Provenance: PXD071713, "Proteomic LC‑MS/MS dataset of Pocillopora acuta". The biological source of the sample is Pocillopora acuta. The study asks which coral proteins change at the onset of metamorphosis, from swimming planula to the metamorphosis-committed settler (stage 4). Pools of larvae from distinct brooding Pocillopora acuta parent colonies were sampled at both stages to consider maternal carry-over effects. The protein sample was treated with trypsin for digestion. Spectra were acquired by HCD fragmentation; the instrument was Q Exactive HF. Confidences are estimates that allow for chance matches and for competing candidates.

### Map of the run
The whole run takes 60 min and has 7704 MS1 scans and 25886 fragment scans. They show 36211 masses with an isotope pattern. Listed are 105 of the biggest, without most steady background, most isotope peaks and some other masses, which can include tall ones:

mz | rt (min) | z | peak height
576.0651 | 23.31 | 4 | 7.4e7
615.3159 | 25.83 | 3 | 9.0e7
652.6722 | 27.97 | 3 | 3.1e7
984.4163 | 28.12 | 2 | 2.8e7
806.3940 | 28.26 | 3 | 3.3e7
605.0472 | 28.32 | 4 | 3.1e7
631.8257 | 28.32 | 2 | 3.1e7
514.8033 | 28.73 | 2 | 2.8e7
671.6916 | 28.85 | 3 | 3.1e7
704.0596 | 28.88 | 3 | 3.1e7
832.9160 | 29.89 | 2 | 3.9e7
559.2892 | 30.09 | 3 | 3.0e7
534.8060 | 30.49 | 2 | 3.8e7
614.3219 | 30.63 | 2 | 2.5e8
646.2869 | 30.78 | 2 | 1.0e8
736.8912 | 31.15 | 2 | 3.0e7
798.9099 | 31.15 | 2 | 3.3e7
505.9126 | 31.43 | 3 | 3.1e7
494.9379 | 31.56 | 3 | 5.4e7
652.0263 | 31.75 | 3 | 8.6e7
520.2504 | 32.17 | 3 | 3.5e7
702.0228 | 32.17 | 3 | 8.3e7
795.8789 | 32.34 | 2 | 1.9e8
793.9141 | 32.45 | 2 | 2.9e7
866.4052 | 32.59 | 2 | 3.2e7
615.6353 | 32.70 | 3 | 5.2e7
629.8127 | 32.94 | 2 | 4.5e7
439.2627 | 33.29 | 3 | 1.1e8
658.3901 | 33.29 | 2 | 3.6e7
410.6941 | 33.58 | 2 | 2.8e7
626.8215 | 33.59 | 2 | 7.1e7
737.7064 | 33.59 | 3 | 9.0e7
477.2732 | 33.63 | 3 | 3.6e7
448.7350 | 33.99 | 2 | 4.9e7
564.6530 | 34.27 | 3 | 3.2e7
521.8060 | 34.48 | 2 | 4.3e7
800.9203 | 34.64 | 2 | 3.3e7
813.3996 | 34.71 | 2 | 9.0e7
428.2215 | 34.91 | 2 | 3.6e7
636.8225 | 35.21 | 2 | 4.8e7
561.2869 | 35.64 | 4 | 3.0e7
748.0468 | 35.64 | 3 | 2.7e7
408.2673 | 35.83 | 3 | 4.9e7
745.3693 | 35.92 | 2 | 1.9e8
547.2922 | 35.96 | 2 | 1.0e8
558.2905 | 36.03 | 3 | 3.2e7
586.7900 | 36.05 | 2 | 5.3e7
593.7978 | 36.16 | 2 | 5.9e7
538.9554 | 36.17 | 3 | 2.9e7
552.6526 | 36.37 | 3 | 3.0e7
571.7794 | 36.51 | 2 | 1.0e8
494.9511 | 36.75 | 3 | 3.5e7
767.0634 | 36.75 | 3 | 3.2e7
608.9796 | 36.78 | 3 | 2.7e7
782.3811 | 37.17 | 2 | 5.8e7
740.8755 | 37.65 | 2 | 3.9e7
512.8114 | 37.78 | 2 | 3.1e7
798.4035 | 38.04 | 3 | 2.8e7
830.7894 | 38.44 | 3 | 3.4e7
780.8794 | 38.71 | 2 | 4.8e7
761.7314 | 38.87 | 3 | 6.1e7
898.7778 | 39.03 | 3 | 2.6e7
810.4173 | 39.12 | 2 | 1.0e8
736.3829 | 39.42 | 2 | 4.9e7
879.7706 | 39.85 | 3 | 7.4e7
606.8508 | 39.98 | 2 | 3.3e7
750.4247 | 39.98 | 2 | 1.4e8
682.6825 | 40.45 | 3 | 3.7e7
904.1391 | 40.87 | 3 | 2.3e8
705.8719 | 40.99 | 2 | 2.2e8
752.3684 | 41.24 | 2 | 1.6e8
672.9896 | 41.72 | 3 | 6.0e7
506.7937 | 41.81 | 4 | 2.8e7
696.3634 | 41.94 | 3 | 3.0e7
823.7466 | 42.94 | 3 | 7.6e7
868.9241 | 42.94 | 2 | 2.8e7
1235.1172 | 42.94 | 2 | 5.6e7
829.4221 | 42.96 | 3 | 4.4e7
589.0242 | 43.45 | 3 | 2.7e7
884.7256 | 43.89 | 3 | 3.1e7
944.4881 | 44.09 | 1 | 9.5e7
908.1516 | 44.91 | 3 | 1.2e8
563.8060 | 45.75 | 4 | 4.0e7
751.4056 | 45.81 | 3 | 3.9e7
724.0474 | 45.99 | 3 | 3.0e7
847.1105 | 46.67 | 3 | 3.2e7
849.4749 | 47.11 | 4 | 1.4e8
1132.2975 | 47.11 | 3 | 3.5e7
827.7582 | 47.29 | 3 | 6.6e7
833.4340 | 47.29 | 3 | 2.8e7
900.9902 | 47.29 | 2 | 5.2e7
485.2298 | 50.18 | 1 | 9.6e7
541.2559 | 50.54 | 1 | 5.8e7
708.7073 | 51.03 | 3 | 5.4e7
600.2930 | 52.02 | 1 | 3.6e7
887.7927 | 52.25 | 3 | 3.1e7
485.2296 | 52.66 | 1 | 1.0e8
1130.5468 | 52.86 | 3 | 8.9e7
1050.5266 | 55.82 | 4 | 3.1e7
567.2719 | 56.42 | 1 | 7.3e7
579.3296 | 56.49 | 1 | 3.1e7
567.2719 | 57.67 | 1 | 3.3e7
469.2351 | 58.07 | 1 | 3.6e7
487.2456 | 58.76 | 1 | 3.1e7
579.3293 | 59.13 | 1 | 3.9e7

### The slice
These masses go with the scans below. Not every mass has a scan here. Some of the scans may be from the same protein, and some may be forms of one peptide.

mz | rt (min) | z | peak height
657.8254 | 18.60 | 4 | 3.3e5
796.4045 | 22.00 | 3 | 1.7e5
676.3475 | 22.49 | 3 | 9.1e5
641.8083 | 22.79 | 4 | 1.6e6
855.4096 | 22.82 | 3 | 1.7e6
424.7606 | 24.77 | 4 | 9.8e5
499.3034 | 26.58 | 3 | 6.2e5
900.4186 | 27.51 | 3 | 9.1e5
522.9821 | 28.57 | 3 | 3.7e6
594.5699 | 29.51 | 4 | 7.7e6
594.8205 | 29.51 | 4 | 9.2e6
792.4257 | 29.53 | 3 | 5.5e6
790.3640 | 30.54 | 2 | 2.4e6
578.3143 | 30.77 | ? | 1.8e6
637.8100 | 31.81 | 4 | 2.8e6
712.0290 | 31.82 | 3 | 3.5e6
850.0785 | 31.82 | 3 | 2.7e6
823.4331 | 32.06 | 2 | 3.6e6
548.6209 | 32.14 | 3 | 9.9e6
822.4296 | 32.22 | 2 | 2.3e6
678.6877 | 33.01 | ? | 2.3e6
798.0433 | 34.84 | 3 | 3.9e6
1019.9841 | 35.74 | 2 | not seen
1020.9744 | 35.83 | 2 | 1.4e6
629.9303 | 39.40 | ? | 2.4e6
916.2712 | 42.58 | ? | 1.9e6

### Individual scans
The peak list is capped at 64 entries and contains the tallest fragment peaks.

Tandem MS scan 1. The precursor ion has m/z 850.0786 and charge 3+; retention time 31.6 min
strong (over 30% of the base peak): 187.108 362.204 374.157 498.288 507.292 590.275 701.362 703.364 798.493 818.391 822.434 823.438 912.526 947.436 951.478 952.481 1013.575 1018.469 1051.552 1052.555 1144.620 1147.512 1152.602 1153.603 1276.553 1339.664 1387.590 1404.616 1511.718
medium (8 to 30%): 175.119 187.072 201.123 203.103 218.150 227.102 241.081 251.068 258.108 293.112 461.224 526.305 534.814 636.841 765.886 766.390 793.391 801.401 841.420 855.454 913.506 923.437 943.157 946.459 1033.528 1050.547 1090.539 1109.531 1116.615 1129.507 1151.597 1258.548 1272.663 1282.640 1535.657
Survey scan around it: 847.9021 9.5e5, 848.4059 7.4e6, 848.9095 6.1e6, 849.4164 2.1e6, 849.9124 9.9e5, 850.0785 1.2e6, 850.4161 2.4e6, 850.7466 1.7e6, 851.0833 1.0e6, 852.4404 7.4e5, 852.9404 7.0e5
Top candidate: RKLEGTINTMQEEAEDLENEAK (almost certain, 99%)
Source protein: Myosin motor domain-containing protein (pdam_00004233, A0A3M6UH47, Pocillopora damicornis)
Ion assignments:
187.072  int. EG
201.123  y2-NH3
218.150  y2
258.108  int. QE
498.288  b9-H2O++
507.292  b9++
590.275  y5
636.841  b11++
701.362  b12++
703.364  y6
765.886  b13++
766.390  b13++ isotope
801.401  b14++
818.391  y7
912.526  b8
923.437  b16++
947.436  y8
1013.575  b9
1018.469  y9
1116.615  a10
1129.507  y10-H2O
1144.620  b10
1147.512  y10
1258.548  y11-H2O
1272.663  b11
1276.553  y11
1387.590  y12-NH3
1404.616  y12
1535.657  y13

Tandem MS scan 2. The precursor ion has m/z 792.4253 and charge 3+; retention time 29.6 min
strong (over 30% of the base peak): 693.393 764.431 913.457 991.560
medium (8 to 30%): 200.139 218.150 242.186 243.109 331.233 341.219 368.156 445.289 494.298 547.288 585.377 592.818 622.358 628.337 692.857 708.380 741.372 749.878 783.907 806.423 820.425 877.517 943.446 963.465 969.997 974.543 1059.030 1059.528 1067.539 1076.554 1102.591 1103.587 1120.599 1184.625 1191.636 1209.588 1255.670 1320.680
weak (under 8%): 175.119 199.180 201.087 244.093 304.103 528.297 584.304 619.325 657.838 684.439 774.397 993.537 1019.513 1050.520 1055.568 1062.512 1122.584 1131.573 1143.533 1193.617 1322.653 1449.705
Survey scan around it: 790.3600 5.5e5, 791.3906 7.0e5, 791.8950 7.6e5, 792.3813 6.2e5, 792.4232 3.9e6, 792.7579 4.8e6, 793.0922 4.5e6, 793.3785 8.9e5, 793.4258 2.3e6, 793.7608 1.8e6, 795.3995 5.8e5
Top candidate: IKNTKVNQEEAENLAAQYLAK (almost certain, 99%)
Source protein: Myosin motor domain-containing protein (pdam_00004233, A0A3M6UH47, Pocillopora damicornis)
Ion assignments:
200.139  y2-H2O
201.087  int. EA
218.150  y2
242.186  b2
243.109  int. NQ
244.093  int. EN
331.233  y3
494.298  y4
528.297  b9++
584.304  b10-NH3++
585.377  b5
592.818  b10++
619.325  b11-H2O++
622.358  y5
628.337  b11++
684.439  b6
692.857  b12++
693.393  y6
741.372  b13-NH3++
749.878  b13++
764.431  y7
806.423  b14++
877.517  y8
974.543  y9-NH3
991.560  y9
1059.030  y19-NH3++
1059.528  y19-NH3++ isotope
1067.539  y19++
1102.591  y10-H2O
1103.587  y10-NH3
1120.599  y10
1122.584  y20-H2O++
1184.625  b10
1191.636  y11
1255.670  b11
1320.680  y12
1449.705  y13

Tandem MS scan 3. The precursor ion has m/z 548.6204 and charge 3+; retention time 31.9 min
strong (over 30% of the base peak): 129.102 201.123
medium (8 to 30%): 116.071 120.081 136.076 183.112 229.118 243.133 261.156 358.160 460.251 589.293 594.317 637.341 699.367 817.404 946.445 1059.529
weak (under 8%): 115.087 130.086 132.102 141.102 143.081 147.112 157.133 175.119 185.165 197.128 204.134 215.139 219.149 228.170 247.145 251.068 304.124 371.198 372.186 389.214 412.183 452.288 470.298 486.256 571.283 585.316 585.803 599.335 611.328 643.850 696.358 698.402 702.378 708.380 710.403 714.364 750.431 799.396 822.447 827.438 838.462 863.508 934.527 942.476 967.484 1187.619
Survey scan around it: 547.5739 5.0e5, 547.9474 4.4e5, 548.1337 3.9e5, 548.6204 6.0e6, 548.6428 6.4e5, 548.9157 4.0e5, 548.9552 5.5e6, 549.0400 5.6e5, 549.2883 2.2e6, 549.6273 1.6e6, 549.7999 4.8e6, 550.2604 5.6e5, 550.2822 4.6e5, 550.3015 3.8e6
Top candidate: DLEVKLEDLEAQGGK (almost certain, 99%)
Source protein: Myosin motor domain-containing protein (pdam_00004233, A0A3M6UH47, Pocillopora damicornis)
Ion assignments:
129.102  y1-H2O
130.086  y1-NH3
147.112  y1
201.123  a2
204.134  y2
215.139  int. LE-CO
228.170  int. VK
229.118  b2
243.133  int. LE
261.156  y3
358.160  b3
372.186  y4-NH3
389.214  y4
460.251  y5
470.298  int. LEVK
486.256  int. KLED
571.283  y6-H2O
585.803  y11-NH3++
589.293  y6
594.317  y11++
643.850  y12++
698.402  b6
699.367  y13-H2O++
702.378  y7
799.396  y8-H2O
817.404  y8
942.476  b8
946.445  y9
1059.529  y10
1187.619  y11

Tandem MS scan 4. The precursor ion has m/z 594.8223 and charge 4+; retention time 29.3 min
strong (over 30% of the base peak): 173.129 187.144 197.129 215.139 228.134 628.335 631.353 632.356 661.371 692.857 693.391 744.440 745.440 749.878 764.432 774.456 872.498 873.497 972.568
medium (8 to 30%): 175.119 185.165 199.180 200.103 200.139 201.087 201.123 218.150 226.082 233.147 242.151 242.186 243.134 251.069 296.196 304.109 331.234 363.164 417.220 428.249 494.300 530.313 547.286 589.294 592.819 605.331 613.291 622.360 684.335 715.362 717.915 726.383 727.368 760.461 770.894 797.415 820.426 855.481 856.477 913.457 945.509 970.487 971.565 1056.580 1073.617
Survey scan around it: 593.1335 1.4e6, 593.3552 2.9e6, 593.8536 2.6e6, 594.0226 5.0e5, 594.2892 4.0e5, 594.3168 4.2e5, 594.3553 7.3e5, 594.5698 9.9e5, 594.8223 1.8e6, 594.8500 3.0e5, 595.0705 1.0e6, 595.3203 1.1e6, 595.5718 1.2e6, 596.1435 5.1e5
Top candidate: IKNTKVNQEEAENLAAQYLAK picked at isotope +1 (almost certain, 99%)
Source protein: Myosin motor domain-containing protein (pdam_00004233, A0A3M6UH47, Pocillopora damicornis)
Ion assignments:
200.139  y2-H2O
201.123  y2-NH3
218.150  y2
242.186  b2
331.234  y3
363.164  int. AQY
494.300  y4
592.819  b10++
605.331  y5-NH3
622.360  y5
628.335  b11++
692.857  b12++
693.391  y6
749.878  b13++
764.432  y7
797.415  b14-H2O++

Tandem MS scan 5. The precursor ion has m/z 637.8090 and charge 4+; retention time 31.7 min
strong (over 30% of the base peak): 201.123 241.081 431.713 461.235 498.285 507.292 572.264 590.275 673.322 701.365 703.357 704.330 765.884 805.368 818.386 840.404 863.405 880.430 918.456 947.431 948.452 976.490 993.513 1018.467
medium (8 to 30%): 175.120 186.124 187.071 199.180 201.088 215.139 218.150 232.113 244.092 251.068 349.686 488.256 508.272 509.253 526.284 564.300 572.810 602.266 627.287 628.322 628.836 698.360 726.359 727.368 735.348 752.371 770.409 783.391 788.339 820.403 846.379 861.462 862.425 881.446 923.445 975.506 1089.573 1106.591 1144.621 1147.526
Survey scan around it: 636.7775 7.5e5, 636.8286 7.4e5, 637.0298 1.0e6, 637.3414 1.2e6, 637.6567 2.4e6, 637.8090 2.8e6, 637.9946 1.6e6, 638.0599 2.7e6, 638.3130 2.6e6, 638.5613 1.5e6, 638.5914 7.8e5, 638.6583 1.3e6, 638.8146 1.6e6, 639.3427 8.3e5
The same neutral mass as scan 1, in a different charge state and at about the same time. Recurring here: that scan's b16++, y2, y5, y6, y7, y8, y9 and y10.
Top candidate: RKLEGTINTMQEEAEDLENEAK (highly likely, 90%)
Source protein: Myosin motor domain-containing protein (pdam_00004233, A0A3M6UH47, Pocillopora damicornis)
Ion assignments:
201.123  y2-NH3
218.150  y2
461.235  y4
498.285  b9-H2O++
507.292  b9++
564.300  b10-NH3++
572.264  y5-H2O
572.810  b10++
590.275  y5
628.322  b11-NH3++
701.365  b12++
703.357  y6
765.884  b13++
818.386  y7
923.445  b16++
947.431  y8
1018.467  y9
1144.621  b10
1147.526  y10

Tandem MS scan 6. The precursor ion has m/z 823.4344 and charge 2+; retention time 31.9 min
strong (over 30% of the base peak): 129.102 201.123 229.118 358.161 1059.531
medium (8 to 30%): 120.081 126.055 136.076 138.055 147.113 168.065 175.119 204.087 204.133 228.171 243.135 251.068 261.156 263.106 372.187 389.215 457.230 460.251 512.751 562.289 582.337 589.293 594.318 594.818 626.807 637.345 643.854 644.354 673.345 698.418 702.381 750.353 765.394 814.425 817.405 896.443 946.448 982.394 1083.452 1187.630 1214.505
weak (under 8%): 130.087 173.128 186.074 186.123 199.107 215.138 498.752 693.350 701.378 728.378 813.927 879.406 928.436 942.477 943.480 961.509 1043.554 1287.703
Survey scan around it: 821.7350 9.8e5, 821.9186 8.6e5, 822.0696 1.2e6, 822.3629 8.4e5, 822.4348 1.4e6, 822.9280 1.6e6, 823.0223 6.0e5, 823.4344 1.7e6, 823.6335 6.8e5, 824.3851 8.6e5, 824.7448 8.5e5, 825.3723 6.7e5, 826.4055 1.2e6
Top candidate: DLEVKLEDLEAQGGK picked at isotope +2 (almost certain, 99%)
Source protein: Myosin motor domain-containing protein (pdam_00004233, A0A3M6UH47, Pocillopora damicornis)
Ion assignments:
129.102  y1-H2O
130.087  y1-NH3
147.113  y1
186.123  y2-H2O
201.123  a2
204.133  y2
215.138  int. LE-CO
228.171  int. VK
229.118  b2
243.135  int. LE
261.156  y3
358.161  b3
372.187  y4-NH3
389.215  y4
457.230  b4
460.251  y5
589.293  y6
594.318  y11++
594.818  y11++ isotope
643.854  y12++
644.354  y12++ isotope
702.381  y7
817.405  y8
928.436  y9-H2O
942.477  b8
943.480  b8 isotope
946.448  y9
1059.531  y10
1187.630  y11

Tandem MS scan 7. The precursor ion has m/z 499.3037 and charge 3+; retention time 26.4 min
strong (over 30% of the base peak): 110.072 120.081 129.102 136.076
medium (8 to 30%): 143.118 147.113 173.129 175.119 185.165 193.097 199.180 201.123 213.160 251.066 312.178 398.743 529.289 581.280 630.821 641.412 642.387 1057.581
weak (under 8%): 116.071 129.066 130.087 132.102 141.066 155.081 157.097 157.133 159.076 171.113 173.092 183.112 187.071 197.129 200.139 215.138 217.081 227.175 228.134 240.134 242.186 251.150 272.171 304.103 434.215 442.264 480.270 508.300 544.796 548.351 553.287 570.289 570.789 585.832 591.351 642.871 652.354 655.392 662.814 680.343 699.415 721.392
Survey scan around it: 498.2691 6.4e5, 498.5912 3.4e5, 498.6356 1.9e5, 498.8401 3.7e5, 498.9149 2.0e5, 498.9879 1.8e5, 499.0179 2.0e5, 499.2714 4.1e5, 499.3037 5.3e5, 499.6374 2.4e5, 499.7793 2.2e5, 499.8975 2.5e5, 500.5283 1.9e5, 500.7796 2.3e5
Top candidate: LVIISNNTPQLRK (highly likely, 90%)
Source protein: Large ribosomal subunit protein eL30 (pdam_00002618, A0A3M6U2X5, Pocillopora damicornis)
Ion assignments:
129.102  y1-H2O
130.087  y1-NH3
147.113  y1
185.165  a2
200.139  y3-NH3++
213.160  b2
529.289  y9++
585.832  y10++
641.412  y5
642.387  y11++
1057.581  y9

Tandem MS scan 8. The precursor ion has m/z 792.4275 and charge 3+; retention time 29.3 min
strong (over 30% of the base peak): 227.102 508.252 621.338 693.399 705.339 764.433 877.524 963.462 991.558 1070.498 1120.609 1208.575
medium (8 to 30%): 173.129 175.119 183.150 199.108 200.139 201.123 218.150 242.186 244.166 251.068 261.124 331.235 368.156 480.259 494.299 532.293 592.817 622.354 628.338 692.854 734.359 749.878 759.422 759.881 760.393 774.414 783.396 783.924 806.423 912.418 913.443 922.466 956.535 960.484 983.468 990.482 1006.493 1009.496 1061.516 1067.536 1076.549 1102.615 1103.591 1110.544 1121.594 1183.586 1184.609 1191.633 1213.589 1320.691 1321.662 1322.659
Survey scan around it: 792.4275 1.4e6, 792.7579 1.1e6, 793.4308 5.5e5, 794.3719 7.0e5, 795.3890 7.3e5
The same precursor as scan 2 and at about the same time. Shared peaks include scan 2's y6, y7, y8, y9, y10, y11, y12 and y19++.
Top candidate: IKNTKVNQEEAENLAAQYLAK (almost certain, 99%)
Source protein: Myosin motor domain-containing protein (pdam_00004233, A0A3M6UH47, Pocillopora damicornis)
Ion assignments:
200.139  y2-H2O
201.123  y2-NH3
218.150  y2
242.186  b2
331.235  y3
494.299  y4
592.817  b10++
622.354  y5
628.338  b11++
692.854  b12++
693.399  y6
749.878  b13++
764.433  y7
806.423  b14++
877.524  y8
991.558  y9
1067.536  y19++
1103.591  y10-NH3
1120.609  y10
1184.609  b10
1191.633  y11
1320.691  y12

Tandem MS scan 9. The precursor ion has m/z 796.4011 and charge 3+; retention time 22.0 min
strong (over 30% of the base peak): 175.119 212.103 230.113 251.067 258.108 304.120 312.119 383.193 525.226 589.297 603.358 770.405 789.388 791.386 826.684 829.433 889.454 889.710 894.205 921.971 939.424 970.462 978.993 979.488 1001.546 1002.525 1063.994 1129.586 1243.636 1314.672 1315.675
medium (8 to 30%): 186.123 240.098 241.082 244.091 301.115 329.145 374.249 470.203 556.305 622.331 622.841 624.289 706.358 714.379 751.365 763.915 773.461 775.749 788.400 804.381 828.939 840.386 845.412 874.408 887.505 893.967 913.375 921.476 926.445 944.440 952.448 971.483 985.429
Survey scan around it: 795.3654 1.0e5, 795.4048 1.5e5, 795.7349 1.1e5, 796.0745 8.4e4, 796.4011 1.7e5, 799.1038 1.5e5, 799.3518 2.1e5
Top candidate: QEAVDN[Deamidated]ATQLANQNNGLTQAKR picked at isotope +2 (less likely, 35%); alternatively QEAVDNATQLANQNNGLTQAKR picked at isotope +3 (less likely, 35%); alternatively QEAVDNATQ[Deamidated]LANQNNGLTQAKR picked at isotope +2 (less likely, 15%)
The extra dalton could be deamidation or an isotope peak.
Source protein: Myosin motor domain-containing protein (pdam_00004233, A0A3M6UH47, Pocillopora damicornis)
Ion assignments (first sequence):
175.119  y1
230.113  a2
240.098  b2-H2O
241.082  b2-NH3
258.108  b2
312.119  b3-NH3
329.145  b3
374.249  y3
525.226  b5-H2O
556.305  y10-H2O++
603.358  y5
622.331  y11++
714.379  y13++
773.461  y7
828.939  y15++
887.505  y8
921.971  y17++
979.488  y18++
1001.546  y9
1129.586  y10
1243.636  y11
1314.672  y12
1315.675  y12 isotope

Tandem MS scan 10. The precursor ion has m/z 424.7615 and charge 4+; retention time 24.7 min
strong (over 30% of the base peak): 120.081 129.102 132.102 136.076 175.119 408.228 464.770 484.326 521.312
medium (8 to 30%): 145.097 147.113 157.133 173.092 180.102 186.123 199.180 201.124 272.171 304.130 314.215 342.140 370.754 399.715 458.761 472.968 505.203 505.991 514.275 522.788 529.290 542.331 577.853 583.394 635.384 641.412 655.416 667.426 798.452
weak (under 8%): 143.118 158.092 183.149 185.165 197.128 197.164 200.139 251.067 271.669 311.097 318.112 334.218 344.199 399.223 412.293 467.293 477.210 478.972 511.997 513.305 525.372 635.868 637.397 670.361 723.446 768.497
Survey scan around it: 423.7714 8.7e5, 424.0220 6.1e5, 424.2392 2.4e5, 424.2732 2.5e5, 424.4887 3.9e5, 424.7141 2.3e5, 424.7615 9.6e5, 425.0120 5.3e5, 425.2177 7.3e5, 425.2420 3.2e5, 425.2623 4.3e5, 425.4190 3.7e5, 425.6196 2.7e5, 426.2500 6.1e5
Top candidate: AKLVIISNNTPQLRK picked at isotope +1 (about even, 60%)
Source protein: Large ribosomal subunit protein eL30 (pdam_00002618, A0A3M6U2X5, Pocillopora damicornis), if the peptide is right
Ion assignments:
129.102  y1-H2O
147.113  y1
200.139  b2
412.293  b4
525.372  b5
529.290  y9++
641.412  y5

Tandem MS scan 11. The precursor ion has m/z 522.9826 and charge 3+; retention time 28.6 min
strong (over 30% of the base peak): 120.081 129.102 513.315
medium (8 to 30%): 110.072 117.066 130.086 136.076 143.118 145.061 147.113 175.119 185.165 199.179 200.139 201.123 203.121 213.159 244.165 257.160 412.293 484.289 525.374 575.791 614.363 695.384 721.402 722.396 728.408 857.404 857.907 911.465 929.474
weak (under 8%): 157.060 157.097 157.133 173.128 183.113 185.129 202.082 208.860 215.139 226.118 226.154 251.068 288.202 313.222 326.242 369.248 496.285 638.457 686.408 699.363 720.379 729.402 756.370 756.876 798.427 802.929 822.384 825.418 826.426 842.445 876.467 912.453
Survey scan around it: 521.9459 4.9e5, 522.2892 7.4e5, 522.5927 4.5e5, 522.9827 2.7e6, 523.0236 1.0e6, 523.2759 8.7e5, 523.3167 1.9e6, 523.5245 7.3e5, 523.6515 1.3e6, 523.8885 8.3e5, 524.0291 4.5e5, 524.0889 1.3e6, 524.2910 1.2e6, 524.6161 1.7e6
Top candidate: AKLVIISNNTPQLR (almost certain, 99%)
Source protein: Large ribosomal subunit protein eL30 (pdam_00002618, A0A3M6U2X5, Pocillopora damicornis)
Ion assignments:
175.119  y1
183.113  b2-NH3
200.139  b2
257.160  y4++
288.202  y2
313.222  b3
326.242  int. LVI
412.293  b4
496.285  y4-NH3
513.315  y4
525.374  b5
614.363  y5
638.457  b6
728.408  y6
825.418  y7-NH3
842.445  y7
911.465  y8-H2O
912.453  y8-NH3
929.474  y8

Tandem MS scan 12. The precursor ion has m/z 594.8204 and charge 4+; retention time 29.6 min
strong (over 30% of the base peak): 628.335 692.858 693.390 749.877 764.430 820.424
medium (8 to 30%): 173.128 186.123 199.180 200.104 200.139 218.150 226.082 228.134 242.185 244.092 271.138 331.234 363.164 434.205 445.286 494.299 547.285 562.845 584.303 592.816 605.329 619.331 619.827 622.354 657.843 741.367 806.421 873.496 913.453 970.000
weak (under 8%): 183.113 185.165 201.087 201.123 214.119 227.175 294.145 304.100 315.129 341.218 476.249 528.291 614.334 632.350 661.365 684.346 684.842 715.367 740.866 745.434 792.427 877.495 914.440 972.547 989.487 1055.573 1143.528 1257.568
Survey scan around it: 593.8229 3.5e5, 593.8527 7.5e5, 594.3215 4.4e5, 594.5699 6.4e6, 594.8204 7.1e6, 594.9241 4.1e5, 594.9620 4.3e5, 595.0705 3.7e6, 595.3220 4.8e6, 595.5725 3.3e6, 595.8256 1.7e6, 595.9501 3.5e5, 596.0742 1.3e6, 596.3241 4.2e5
Top candidate: IKNTKVNQEEAENLAAQYLAK picked at isotope +1 (almost certain, 99%)
Source protein: Myosin motor domain-containing protein (pdam_00004233, A0A3M6UH47, Pocillopora damicornis)
Ion assignments:
186.123  int. VN-CO
200.104  int. AQ
200.139  y2-H2O
201.087  int. EA
201.123  y2-NH3
214.119  int. VN
218.150  y2
226.082  int. EN-H2O
228.134  int. NL
242.185  b2
244.092  int. EN
271.138  int. AAQ
315.129  int. AEN
331.234  y3
363.164  int. AQY
434.205  int. AAQY
476.249  int. AQYL
494.299  y4
528.291  b9++
584.303  b10-NH3++
592.816  b10++
605.329  y5-NH3
619.331  b11-H2O++
619.827  b11-NH3++
622.354  y5
628.335  b11++
684.346  b12-NH3++
684.842  b12-NH3++ isotope
692.858  b12++
693.390  y6
740.866  b13-H2O++
741.367  b13-NH3++
749.877  b13++
764.430  y7
792.427  p+++
806.421  b14++
1055.573  b9

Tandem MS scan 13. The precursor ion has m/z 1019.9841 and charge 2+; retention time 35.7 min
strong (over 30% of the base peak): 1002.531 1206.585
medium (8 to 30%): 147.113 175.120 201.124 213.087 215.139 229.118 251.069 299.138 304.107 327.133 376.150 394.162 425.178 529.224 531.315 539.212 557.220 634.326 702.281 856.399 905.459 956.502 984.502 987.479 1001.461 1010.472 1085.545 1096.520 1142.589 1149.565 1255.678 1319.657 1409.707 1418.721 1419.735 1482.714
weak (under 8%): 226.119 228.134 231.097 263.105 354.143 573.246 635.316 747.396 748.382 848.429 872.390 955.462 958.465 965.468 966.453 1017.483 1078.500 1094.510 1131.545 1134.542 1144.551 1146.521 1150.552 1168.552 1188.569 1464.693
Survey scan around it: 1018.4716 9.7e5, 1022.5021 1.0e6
Top candidate: ETYYYLGM[+15.9949]PGTICPTSVK (highly likely, 90%)
Source protein: Alpha-glucosidase (PMEA_00015584, A0AAU9X268, Pocillopora meandrina)
Ion assignments:
147.113  y1
213.087  b2-H2O
215.139  int. TI
231.097  b2
299.138  int. YY-CO
327.133  int. YY
376.150  b3-H2O
394.162  b3
531.315  y5
539.212  b4-H2O
557.220  b4
634.326  y6
702.281  b5-H2O
747.396  y7
872.390  b7-H2O
905.459  y9
955.462  y17++
984.502  y10-H2O
1002.531  y10
1131.545  y11-H2O
1142.589  y12-CH4SO
1149.565  y11
1188.569  y12-H2O
1206.585  y12
1255.678  y13-CH4SO
1319.657  y13
1482.714  y14

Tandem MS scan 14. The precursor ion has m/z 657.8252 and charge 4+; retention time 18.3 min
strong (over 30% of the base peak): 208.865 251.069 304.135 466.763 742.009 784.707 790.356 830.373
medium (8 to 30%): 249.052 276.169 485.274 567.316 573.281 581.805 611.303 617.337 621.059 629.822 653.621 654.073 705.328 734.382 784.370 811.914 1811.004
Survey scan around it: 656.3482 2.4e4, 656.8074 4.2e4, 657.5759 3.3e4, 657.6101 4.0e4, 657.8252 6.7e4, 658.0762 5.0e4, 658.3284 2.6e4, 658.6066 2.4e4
Top candidate: unknown

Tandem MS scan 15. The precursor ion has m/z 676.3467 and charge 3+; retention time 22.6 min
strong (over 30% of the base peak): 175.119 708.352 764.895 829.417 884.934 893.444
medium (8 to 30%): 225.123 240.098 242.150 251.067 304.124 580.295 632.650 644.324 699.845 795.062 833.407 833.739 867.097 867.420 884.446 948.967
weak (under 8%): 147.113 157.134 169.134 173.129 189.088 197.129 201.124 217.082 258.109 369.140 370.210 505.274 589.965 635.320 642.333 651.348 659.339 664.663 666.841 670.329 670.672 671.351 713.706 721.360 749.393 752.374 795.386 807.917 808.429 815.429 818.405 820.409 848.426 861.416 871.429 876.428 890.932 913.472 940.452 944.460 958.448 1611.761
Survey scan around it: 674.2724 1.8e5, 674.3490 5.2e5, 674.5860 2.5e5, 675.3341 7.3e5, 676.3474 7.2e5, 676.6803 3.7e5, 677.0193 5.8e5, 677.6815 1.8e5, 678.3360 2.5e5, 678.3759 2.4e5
Top candidate: LQQELQQTQDRLANADR (almost certain, 99%)
Source protein: Myosin motor domain-containing protein (pdam_00004233, A0A3M6UH47, Pocillopora damicornis)
Ion assignments:
175.119  y1
225.123  b2-NH3
240.098  int. QE-H2O
242.150  b2
258.109  int. QE
370.210  b3
580.295  y10++
635.320  y11-H2O++
644.324  y11++
670.672  p-NH3+++
699.845  y12-NH3++
708.352  y12++
764.895  y13++
820.409  y14-H2O++
829.417  y14++
884.446  y15-H2O++
884.934  y15-NH3++
893.444  y15++
948.967  y16-NH3++

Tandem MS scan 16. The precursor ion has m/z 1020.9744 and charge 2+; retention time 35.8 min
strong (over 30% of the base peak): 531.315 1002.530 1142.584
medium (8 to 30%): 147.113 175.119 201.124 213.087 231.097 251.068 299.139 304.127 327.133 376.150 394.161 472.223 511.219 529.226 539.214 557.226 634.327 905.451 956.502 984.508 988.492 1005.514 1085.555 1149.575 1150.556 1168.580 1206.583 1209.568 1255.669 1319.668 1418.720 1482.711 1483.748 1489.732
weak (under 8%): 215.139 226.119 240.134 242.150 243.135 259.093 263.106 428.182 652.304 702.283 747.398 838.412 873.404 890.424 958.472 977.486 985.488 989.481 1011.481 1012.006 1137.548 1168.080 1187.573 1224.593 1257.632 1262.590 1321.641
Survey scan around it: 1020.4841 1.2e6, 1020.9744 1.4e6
Top candidate: ETYYYLGM[+15.9949]PGTICPTSVK picked at isotope +2 (highly likely, 90%)
Source protein: Alpha-glucosidase (PMEA_00015584, A0AAU9X268, Pocillopora meandrina)
Ion assignments:
147.113  y1
213.087  b2-H2O
215.139  int. TI
231.097  b2
299.139  int. YY-CO
327.133  int. YY
376.150  b3-H2O
394.161  b3
428.182  int. TYY
472.223  int. PGTIC
529.226  a4
531.315  y5
539.214  b4-H2O
557.226  b4
634.327  y6
702.283  b5-H2O
747.398  y7
984.508  y10-H2O
985.488  y10-NH3
1002.530  y10
1142.584  y12-CH4SO
1149.575  y11
1206.583  y12
1255.669  y13-CH4SO
1319.668  y13
1482.711  y14

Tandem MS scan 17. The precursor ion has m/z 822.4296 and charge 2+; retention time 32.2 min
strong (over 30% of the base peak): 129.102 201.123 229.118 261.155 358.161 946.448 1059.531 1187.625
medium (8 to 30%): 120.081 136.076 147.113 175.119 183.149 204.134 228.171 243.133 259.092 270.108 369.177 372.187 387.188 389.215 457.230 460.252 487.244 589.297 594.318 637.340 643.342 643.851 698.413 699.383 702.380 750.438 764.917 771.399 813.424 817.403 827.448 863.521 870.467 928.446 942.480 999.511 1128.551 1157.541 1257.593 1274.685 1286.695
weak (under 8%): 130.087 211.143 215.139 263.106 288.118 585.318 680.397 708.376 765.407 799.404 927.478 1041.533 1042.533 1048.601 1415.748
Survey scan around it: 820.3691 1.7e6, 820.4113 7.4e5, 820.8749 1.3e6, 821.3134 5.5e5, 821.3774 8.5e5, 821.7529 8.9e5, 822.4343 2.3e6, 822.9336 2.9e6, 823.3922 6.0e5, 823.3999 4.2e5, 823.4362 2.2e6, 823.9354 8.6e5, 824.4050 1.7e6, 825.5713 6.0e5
The same neutral mass as scan 3, at another charge and at about the same time. The peaks in common include that scan's y6, y7, y8, y9, y10, y11, y11++ and y12++.
Top candidate: DLEVKLEDLEAQGGK (almost certain, 99%)
Source protein: Myosin motor domain-containing protein (pdam_00004233, A0A3M6UH47, Pocillopora damicornis)
Ion assignments:
129.102  y1-H2O
130.087  y1-NH3
147.113  y1
201.123  a2
204.134  y2
215.139  int. LE-CO
228.171  int. VK
229.118  b2
243.133  int. LE
261.155  y3
358.161  b3
372.187  y4-NH3
389.215  y4
457.230  b4
460.252  y5
585.318  b5
589.297  y6
594.318  y11++
643.851  y12++
680.397  b6-H2O
698.413  b6
702.380  y7
708.376  y13++
764.917  y14++
799.404  y8-H2O
813.424  p-H2O++
817.403  y8
827.448  b7
928.446  y9-H2O
942.480  b8
946.448  y9
1041.533  y10-H2O
1042.533  y10-H2O isotope
1059.531  y10
1187.625  y11
1286.695  y12
1415.748  y13

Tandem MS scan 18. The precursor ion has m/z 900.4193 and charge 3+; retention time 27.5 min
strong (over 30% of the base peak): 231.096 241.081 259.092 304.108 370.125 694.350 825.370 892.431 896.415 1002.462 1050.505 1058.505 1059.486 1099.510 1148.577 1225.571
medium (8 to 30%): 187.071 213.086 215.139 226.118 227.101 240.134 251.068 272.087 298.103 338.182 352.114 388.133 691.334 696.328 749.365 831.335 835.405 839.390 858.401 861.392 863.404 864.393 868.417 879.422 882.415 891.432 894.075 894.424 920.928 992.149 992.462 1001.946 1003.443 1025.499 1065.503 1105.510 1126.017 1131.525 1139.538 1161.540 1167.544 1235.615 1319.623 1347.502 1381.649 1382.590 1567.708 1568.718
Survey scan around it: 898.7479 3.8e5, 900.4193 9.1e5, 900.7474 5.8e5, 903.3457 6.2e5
Top candidate: DSSYKLYLDDDGVSNKAETAGEYR picked at isotope +3 (highly likely, 90%)
Source protein: Alpha-glucosidase (PMEA_00015584, A0AAU9X268, Pocillopora meandrina)
Ion assignments:
272.087  b3-H2O
338.182  y2
691.334  y13++
694.350  b6
696.328  y6
825.370  y7
839.390  b7-H2O
896.415  y8
992.462  b18-NH3++
1001.946  y18++
1058.505  y19++
1225.571  y11
1381.649  y13

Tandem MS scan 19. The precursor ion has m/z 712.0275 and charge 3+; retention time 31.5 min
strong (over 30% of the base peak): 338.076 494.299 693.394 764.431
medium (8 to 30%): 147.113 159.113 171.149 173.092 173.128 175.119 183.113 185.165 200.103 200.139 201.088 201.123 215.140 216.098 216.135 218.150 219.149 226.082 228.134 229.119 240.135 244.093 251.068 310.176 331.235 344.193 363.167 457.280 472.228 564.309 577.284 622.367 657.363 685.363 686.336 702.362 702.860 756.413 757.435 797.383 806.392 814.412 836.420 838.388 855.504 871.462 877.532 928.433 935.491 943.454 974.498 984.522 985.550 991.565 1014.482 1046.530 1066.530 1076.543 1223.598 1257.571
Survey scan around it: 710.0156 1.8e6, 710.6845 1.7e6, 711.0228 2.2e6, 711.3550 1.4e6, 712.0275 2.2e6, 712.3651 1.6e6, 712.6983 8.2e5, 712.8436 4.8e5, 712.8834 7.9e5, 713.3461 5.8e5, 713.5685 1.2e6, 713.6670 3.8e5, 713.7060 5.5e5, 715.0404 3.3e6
Relative to scan 2, this peptide measures about 241.19 Da lighter. Recurring here: that scan's y2, y3, y4, y6, y7 and y9. Moved by the same mass, divided by the ion's charge: scan 2's b5 to 344.193 (b3 here), b10++ to 472.228 (b8++ here), b11 to 1014.482 (b9 here).
Top candidate: NTKVNQEEAENLAAQYLAK (almost certain, 99%)
Source protein: Myosin motor domain-containing protein (pdam_00004233, A0A3M6UH47, Pocillopora damicornis)
Ion assignments:
147.113  y1
200.139  y2-H2O
201.123  y2-NH3
216.098  b2
218.150  y2
331.235  y3
344.193  b3
363.167  int. AQY
472.228  b8++
494.299  y4
685.363  b6
693.394  y6
764.431  y7
797.383  b7-NH3
814.412  b7
943.454  b8
991.565  y9
1014.482  b9
1257.571  b11

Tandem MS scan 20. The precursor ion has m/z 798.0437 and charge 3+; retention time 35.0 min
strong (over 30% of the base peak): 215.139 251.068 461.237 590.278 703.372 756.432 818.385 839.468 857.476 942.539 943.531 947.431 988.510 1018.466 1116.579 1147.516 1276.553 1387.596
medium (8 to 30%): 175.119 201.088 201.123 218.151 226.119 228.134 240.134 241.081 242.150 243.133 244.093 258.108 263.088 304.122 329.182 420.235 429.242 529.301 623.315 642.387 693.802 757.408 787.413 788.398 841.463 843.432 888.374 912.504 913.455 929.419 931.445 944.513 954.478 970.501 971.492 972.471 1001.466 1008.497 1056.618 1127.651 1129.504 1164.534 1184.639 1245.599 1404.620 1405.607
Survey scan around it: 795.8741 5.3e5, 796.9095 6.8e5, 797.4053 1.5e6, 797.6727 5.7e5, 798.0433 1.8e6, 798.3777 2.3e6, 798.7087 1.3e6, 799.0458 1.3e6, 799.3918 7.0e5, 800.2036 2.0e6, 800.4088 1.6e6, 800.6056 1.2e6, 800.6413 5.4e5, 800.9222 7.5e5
Compared with scan 5, the neutral mass is about 156.10 Da lighter. Shared peaks include scan 5's y2, y4, y5, y6, y7, y8, y9 and y10. Moved by the same mass, divided by the ion's charge: that scan's b9++ to 429.242 (b8++ here), b10 to 988.510 (b9 here), b12++ to 623.315 (b11++ here).
Top candidate: KLEGTINTMQEEAEDLENEAK (almost certain, 99%)
Source protein: Myosin motor domain-containing protein (pdam_00004233, A0A3M6UH47, Pocillopora damicornis)
Ion assignments:
201.088  int. EA
201.123  y2-NH3
215.139  int. TI
218.151  y2
228.134  int. IN
243.133  int. LE
244.093  int. EN
258.108  int. QE
329.182  y3-H2O
420.235  b8-H2O++
429.242  b8++
461.237  y4
529.301  b5
590.278  y5
623.315  b11++
642.387  b6
693.802  y12-H2O++
703.372  y6
756.432  b7
818.385  y7
839.468  b8-H2O
857.476  b8
929.419  y8-H2O
947.431  y8
970.501  b9-H2O
971.492  b9-NH3
988.510  b9
1018.466  y9
1116.579  b10
1129.504  y10-H2O
1147.516  y10
1245.599  b11
1276.553  y11
1387.596  y12-NH3
1404.620  y12

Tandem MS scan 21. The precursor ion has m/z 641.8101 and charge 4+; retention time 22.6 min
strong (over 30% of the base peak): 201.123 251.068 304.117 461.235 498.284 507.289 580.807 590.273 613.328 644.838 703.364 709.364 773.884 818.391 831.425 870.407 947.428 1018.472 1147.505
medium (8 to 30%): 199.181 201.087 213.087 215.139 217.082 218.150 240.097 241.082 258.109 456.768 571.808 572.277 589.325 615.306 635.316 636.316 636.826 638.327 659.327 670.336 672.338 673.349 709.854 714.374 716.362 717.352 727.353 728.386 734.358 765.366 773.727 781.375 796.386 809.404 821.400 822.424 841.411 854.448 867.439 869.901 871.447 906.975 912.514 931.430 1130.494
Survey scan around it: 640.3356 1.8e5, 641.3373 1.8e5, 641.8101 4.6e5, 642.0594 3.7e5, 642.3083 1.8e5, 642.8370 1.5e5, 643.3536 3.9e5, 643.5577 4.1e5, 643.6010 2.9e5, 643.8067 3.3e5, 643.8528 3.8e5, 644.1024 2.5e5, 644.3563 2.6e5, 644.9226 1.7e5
Against scan 1, this peptide measures about 16.00 Da heavier. The peaks in common include scan 1's b9++, y2, y5, y6, y7, y8, y9 and y10. Shifted by that mass, divided by the ion's charge: that scan's b11++ to 644.838, b12++ to 709.364, b13++ to 773.884, b14++ to 809.404, b16++ to 931.430.
Top candidate: RKLEGTINTM[Oxidation]QEEAEDLENEAK (almost certain, 99%)
Source protein: Myosin motor domain-containing protein (pdam_00004233, A0A3M6UH47, Pocillopora damicornis)
Ion assignments:
201.087  int. EA
201.123  y2-NH3
215.139  int. TI
218.150  y2
240.097  int. QE-H2O
258.109  int. QE
456.768  b8++
461.235  y4
498.284  b9-H2O++
507.289  b9++
571.808  b10-H2O++
572.277  y5-H2O
580.807  b10++
590.273  y5
636.316  b11-NH3++
644.838  b11++
703.364  y6
709.364  b12++
765.366  b13-NH3++
773.884  b13++
809.404  b14++
818.391  y7
912.514  b8
931.430  b16++
947.428  y8
1018.472  y9
1130.494  y10-NH3
1147.505  y10

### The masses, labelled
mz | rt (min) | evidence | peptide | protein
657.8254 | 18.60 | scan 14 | unknown | -
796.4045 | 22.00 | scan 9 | QEAVDN[Deamidated]ATQLANQNNGLTQAKR picked at isotope +2 (uncertain) | Myosin motor domain-containing protein (A0A3M6UH47)
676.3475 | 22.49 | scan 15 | LQQELQQTQDRLANADR | Myosin motor domain-containing protein (A0A3M6UH47)
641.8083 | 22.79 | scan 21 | RKLEGTINTM[Oxidation]QEEAEDLENEAK | Myosin motor domain-containing protein (A0A3M6UH47)
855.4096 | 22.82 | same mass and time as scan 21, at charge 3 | RKLEGTINTM[Oxidation]QEEAEDLENEAK | Myosin motor domain-containing protein (A0A3M6UH47)
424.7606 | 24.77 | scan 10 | AKLVIISNNTPQLRK picked at isotope +1 (uncertain) | Large ribosomal subunit protein eL30 (A0A3M6U2X5), if the peptide is right
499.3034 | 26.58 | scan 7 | LVIISNNTPQLRK | Large ribosomal subunit protein eL30 (A0A3M6U2X5)
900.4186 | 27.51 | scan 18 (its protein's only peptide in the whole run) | DSSYKLYLDDDGVSNKAETAGEYR picked at isotope +3 | Alpha-glucosidase (A0AAU9X268) (rests on one peptide)
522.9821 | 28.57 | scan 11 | AKLVIISNNTPQLR | Large ribosomal subunit protein eL30 (A0A3M6U2X5)
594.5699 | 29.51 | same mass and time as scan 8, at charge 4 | IKNTKVNQEEAENLAAQYLAK | Myosin motor domain-containing protein (A0A3M6UH47)
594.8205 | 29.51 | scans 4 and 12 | IKNTKVNQEEAENLAAQYLAK picked at isotope +1 | Myosin motor domain-containing protein (A0A3M6UH47)
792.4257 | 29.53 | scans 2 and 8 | IKNTKVNQEEAENLAAQYLAK | Myosin motor domain-containing protein (A0A3M6UH47)
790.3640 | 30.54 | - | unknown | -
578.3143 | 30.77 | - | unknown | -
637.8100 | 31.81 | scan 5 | RKLEGTINTMQEEAEDLENEAK | Myosin motor domain-containing protein (A0A3M6UH47)
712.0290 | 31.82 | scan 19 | NTKVNQEEAENLAAQYLAK | Myosin motor domain-containing protein (A0A3M6UH47)
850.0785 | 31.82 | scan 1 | RKLEGTINTMQEEAEDLENEAK | Myosin motor domain-containing protein (A0A3M6UH47)
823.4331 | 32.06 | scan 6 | DLEVKLEDLEAQGGK picked at isotope +2 | Myosin motor domain-containing protein (A0A3M6UH47)
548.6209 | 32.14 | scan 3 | DLEVKLEDLEAQGGK | Myosin motor domain-containing protein (A0A3M6UH47)
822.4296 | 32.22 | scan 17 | DLEVKLEDLEAQGGK | Myosin motor domain-containing protein (A0A3M6UH47)
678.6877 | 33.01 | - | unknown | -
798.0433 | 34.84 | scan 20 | KLEGTINTMQEEAEDLENEAK | Myosin motor domain-containing protein (A0A3M6UH47)
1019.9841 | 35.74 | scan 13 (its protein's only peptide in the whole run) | ETYYYLGM[+15.9949]PGTICPTSVK | Alpha-glucosidase (A0AAU9X268) (rests on one peptide)
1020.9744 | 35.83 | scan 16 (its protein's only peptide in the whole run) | ETYYYLGM[+15.9949]PGTICPTSVK picked at isotope +2 | Alpha-glucosidase (A0AAU9X268) (rests on one peptide)
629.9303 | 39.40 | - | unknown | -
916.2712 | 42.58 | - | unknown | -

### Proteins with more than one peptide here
- Scans 1, 2, 3, 4, 5, 6, 8, 9, 12, 15, 17, 19, 20 and 21: 7 peptides of Myosin motor domain-containing protein (pdam_00004233, A0A3M6UH47, Pocillopora damicornis). These scans cover residues 1693-1735, 1751-1767, 1778-1792 and 1861-1881 of its 1980 residues.
- Scans 7 and 11: 2 peptides of Large ribosomal subunit protein eL30 (pdam_00002618, A0A3M6U2X5, Pocillopora damicornis). These scans cover residues 103-117 of its 180 residues. Scan 10 may belong here too.
- Scans 13, 16 and 18: 2 peptides of Alpha-glucosidase (PMEA_00015584, A0AAU9X268, Pocillopora meandrina). These scans cover residues 828-851 and 879-896 of its 953 residues.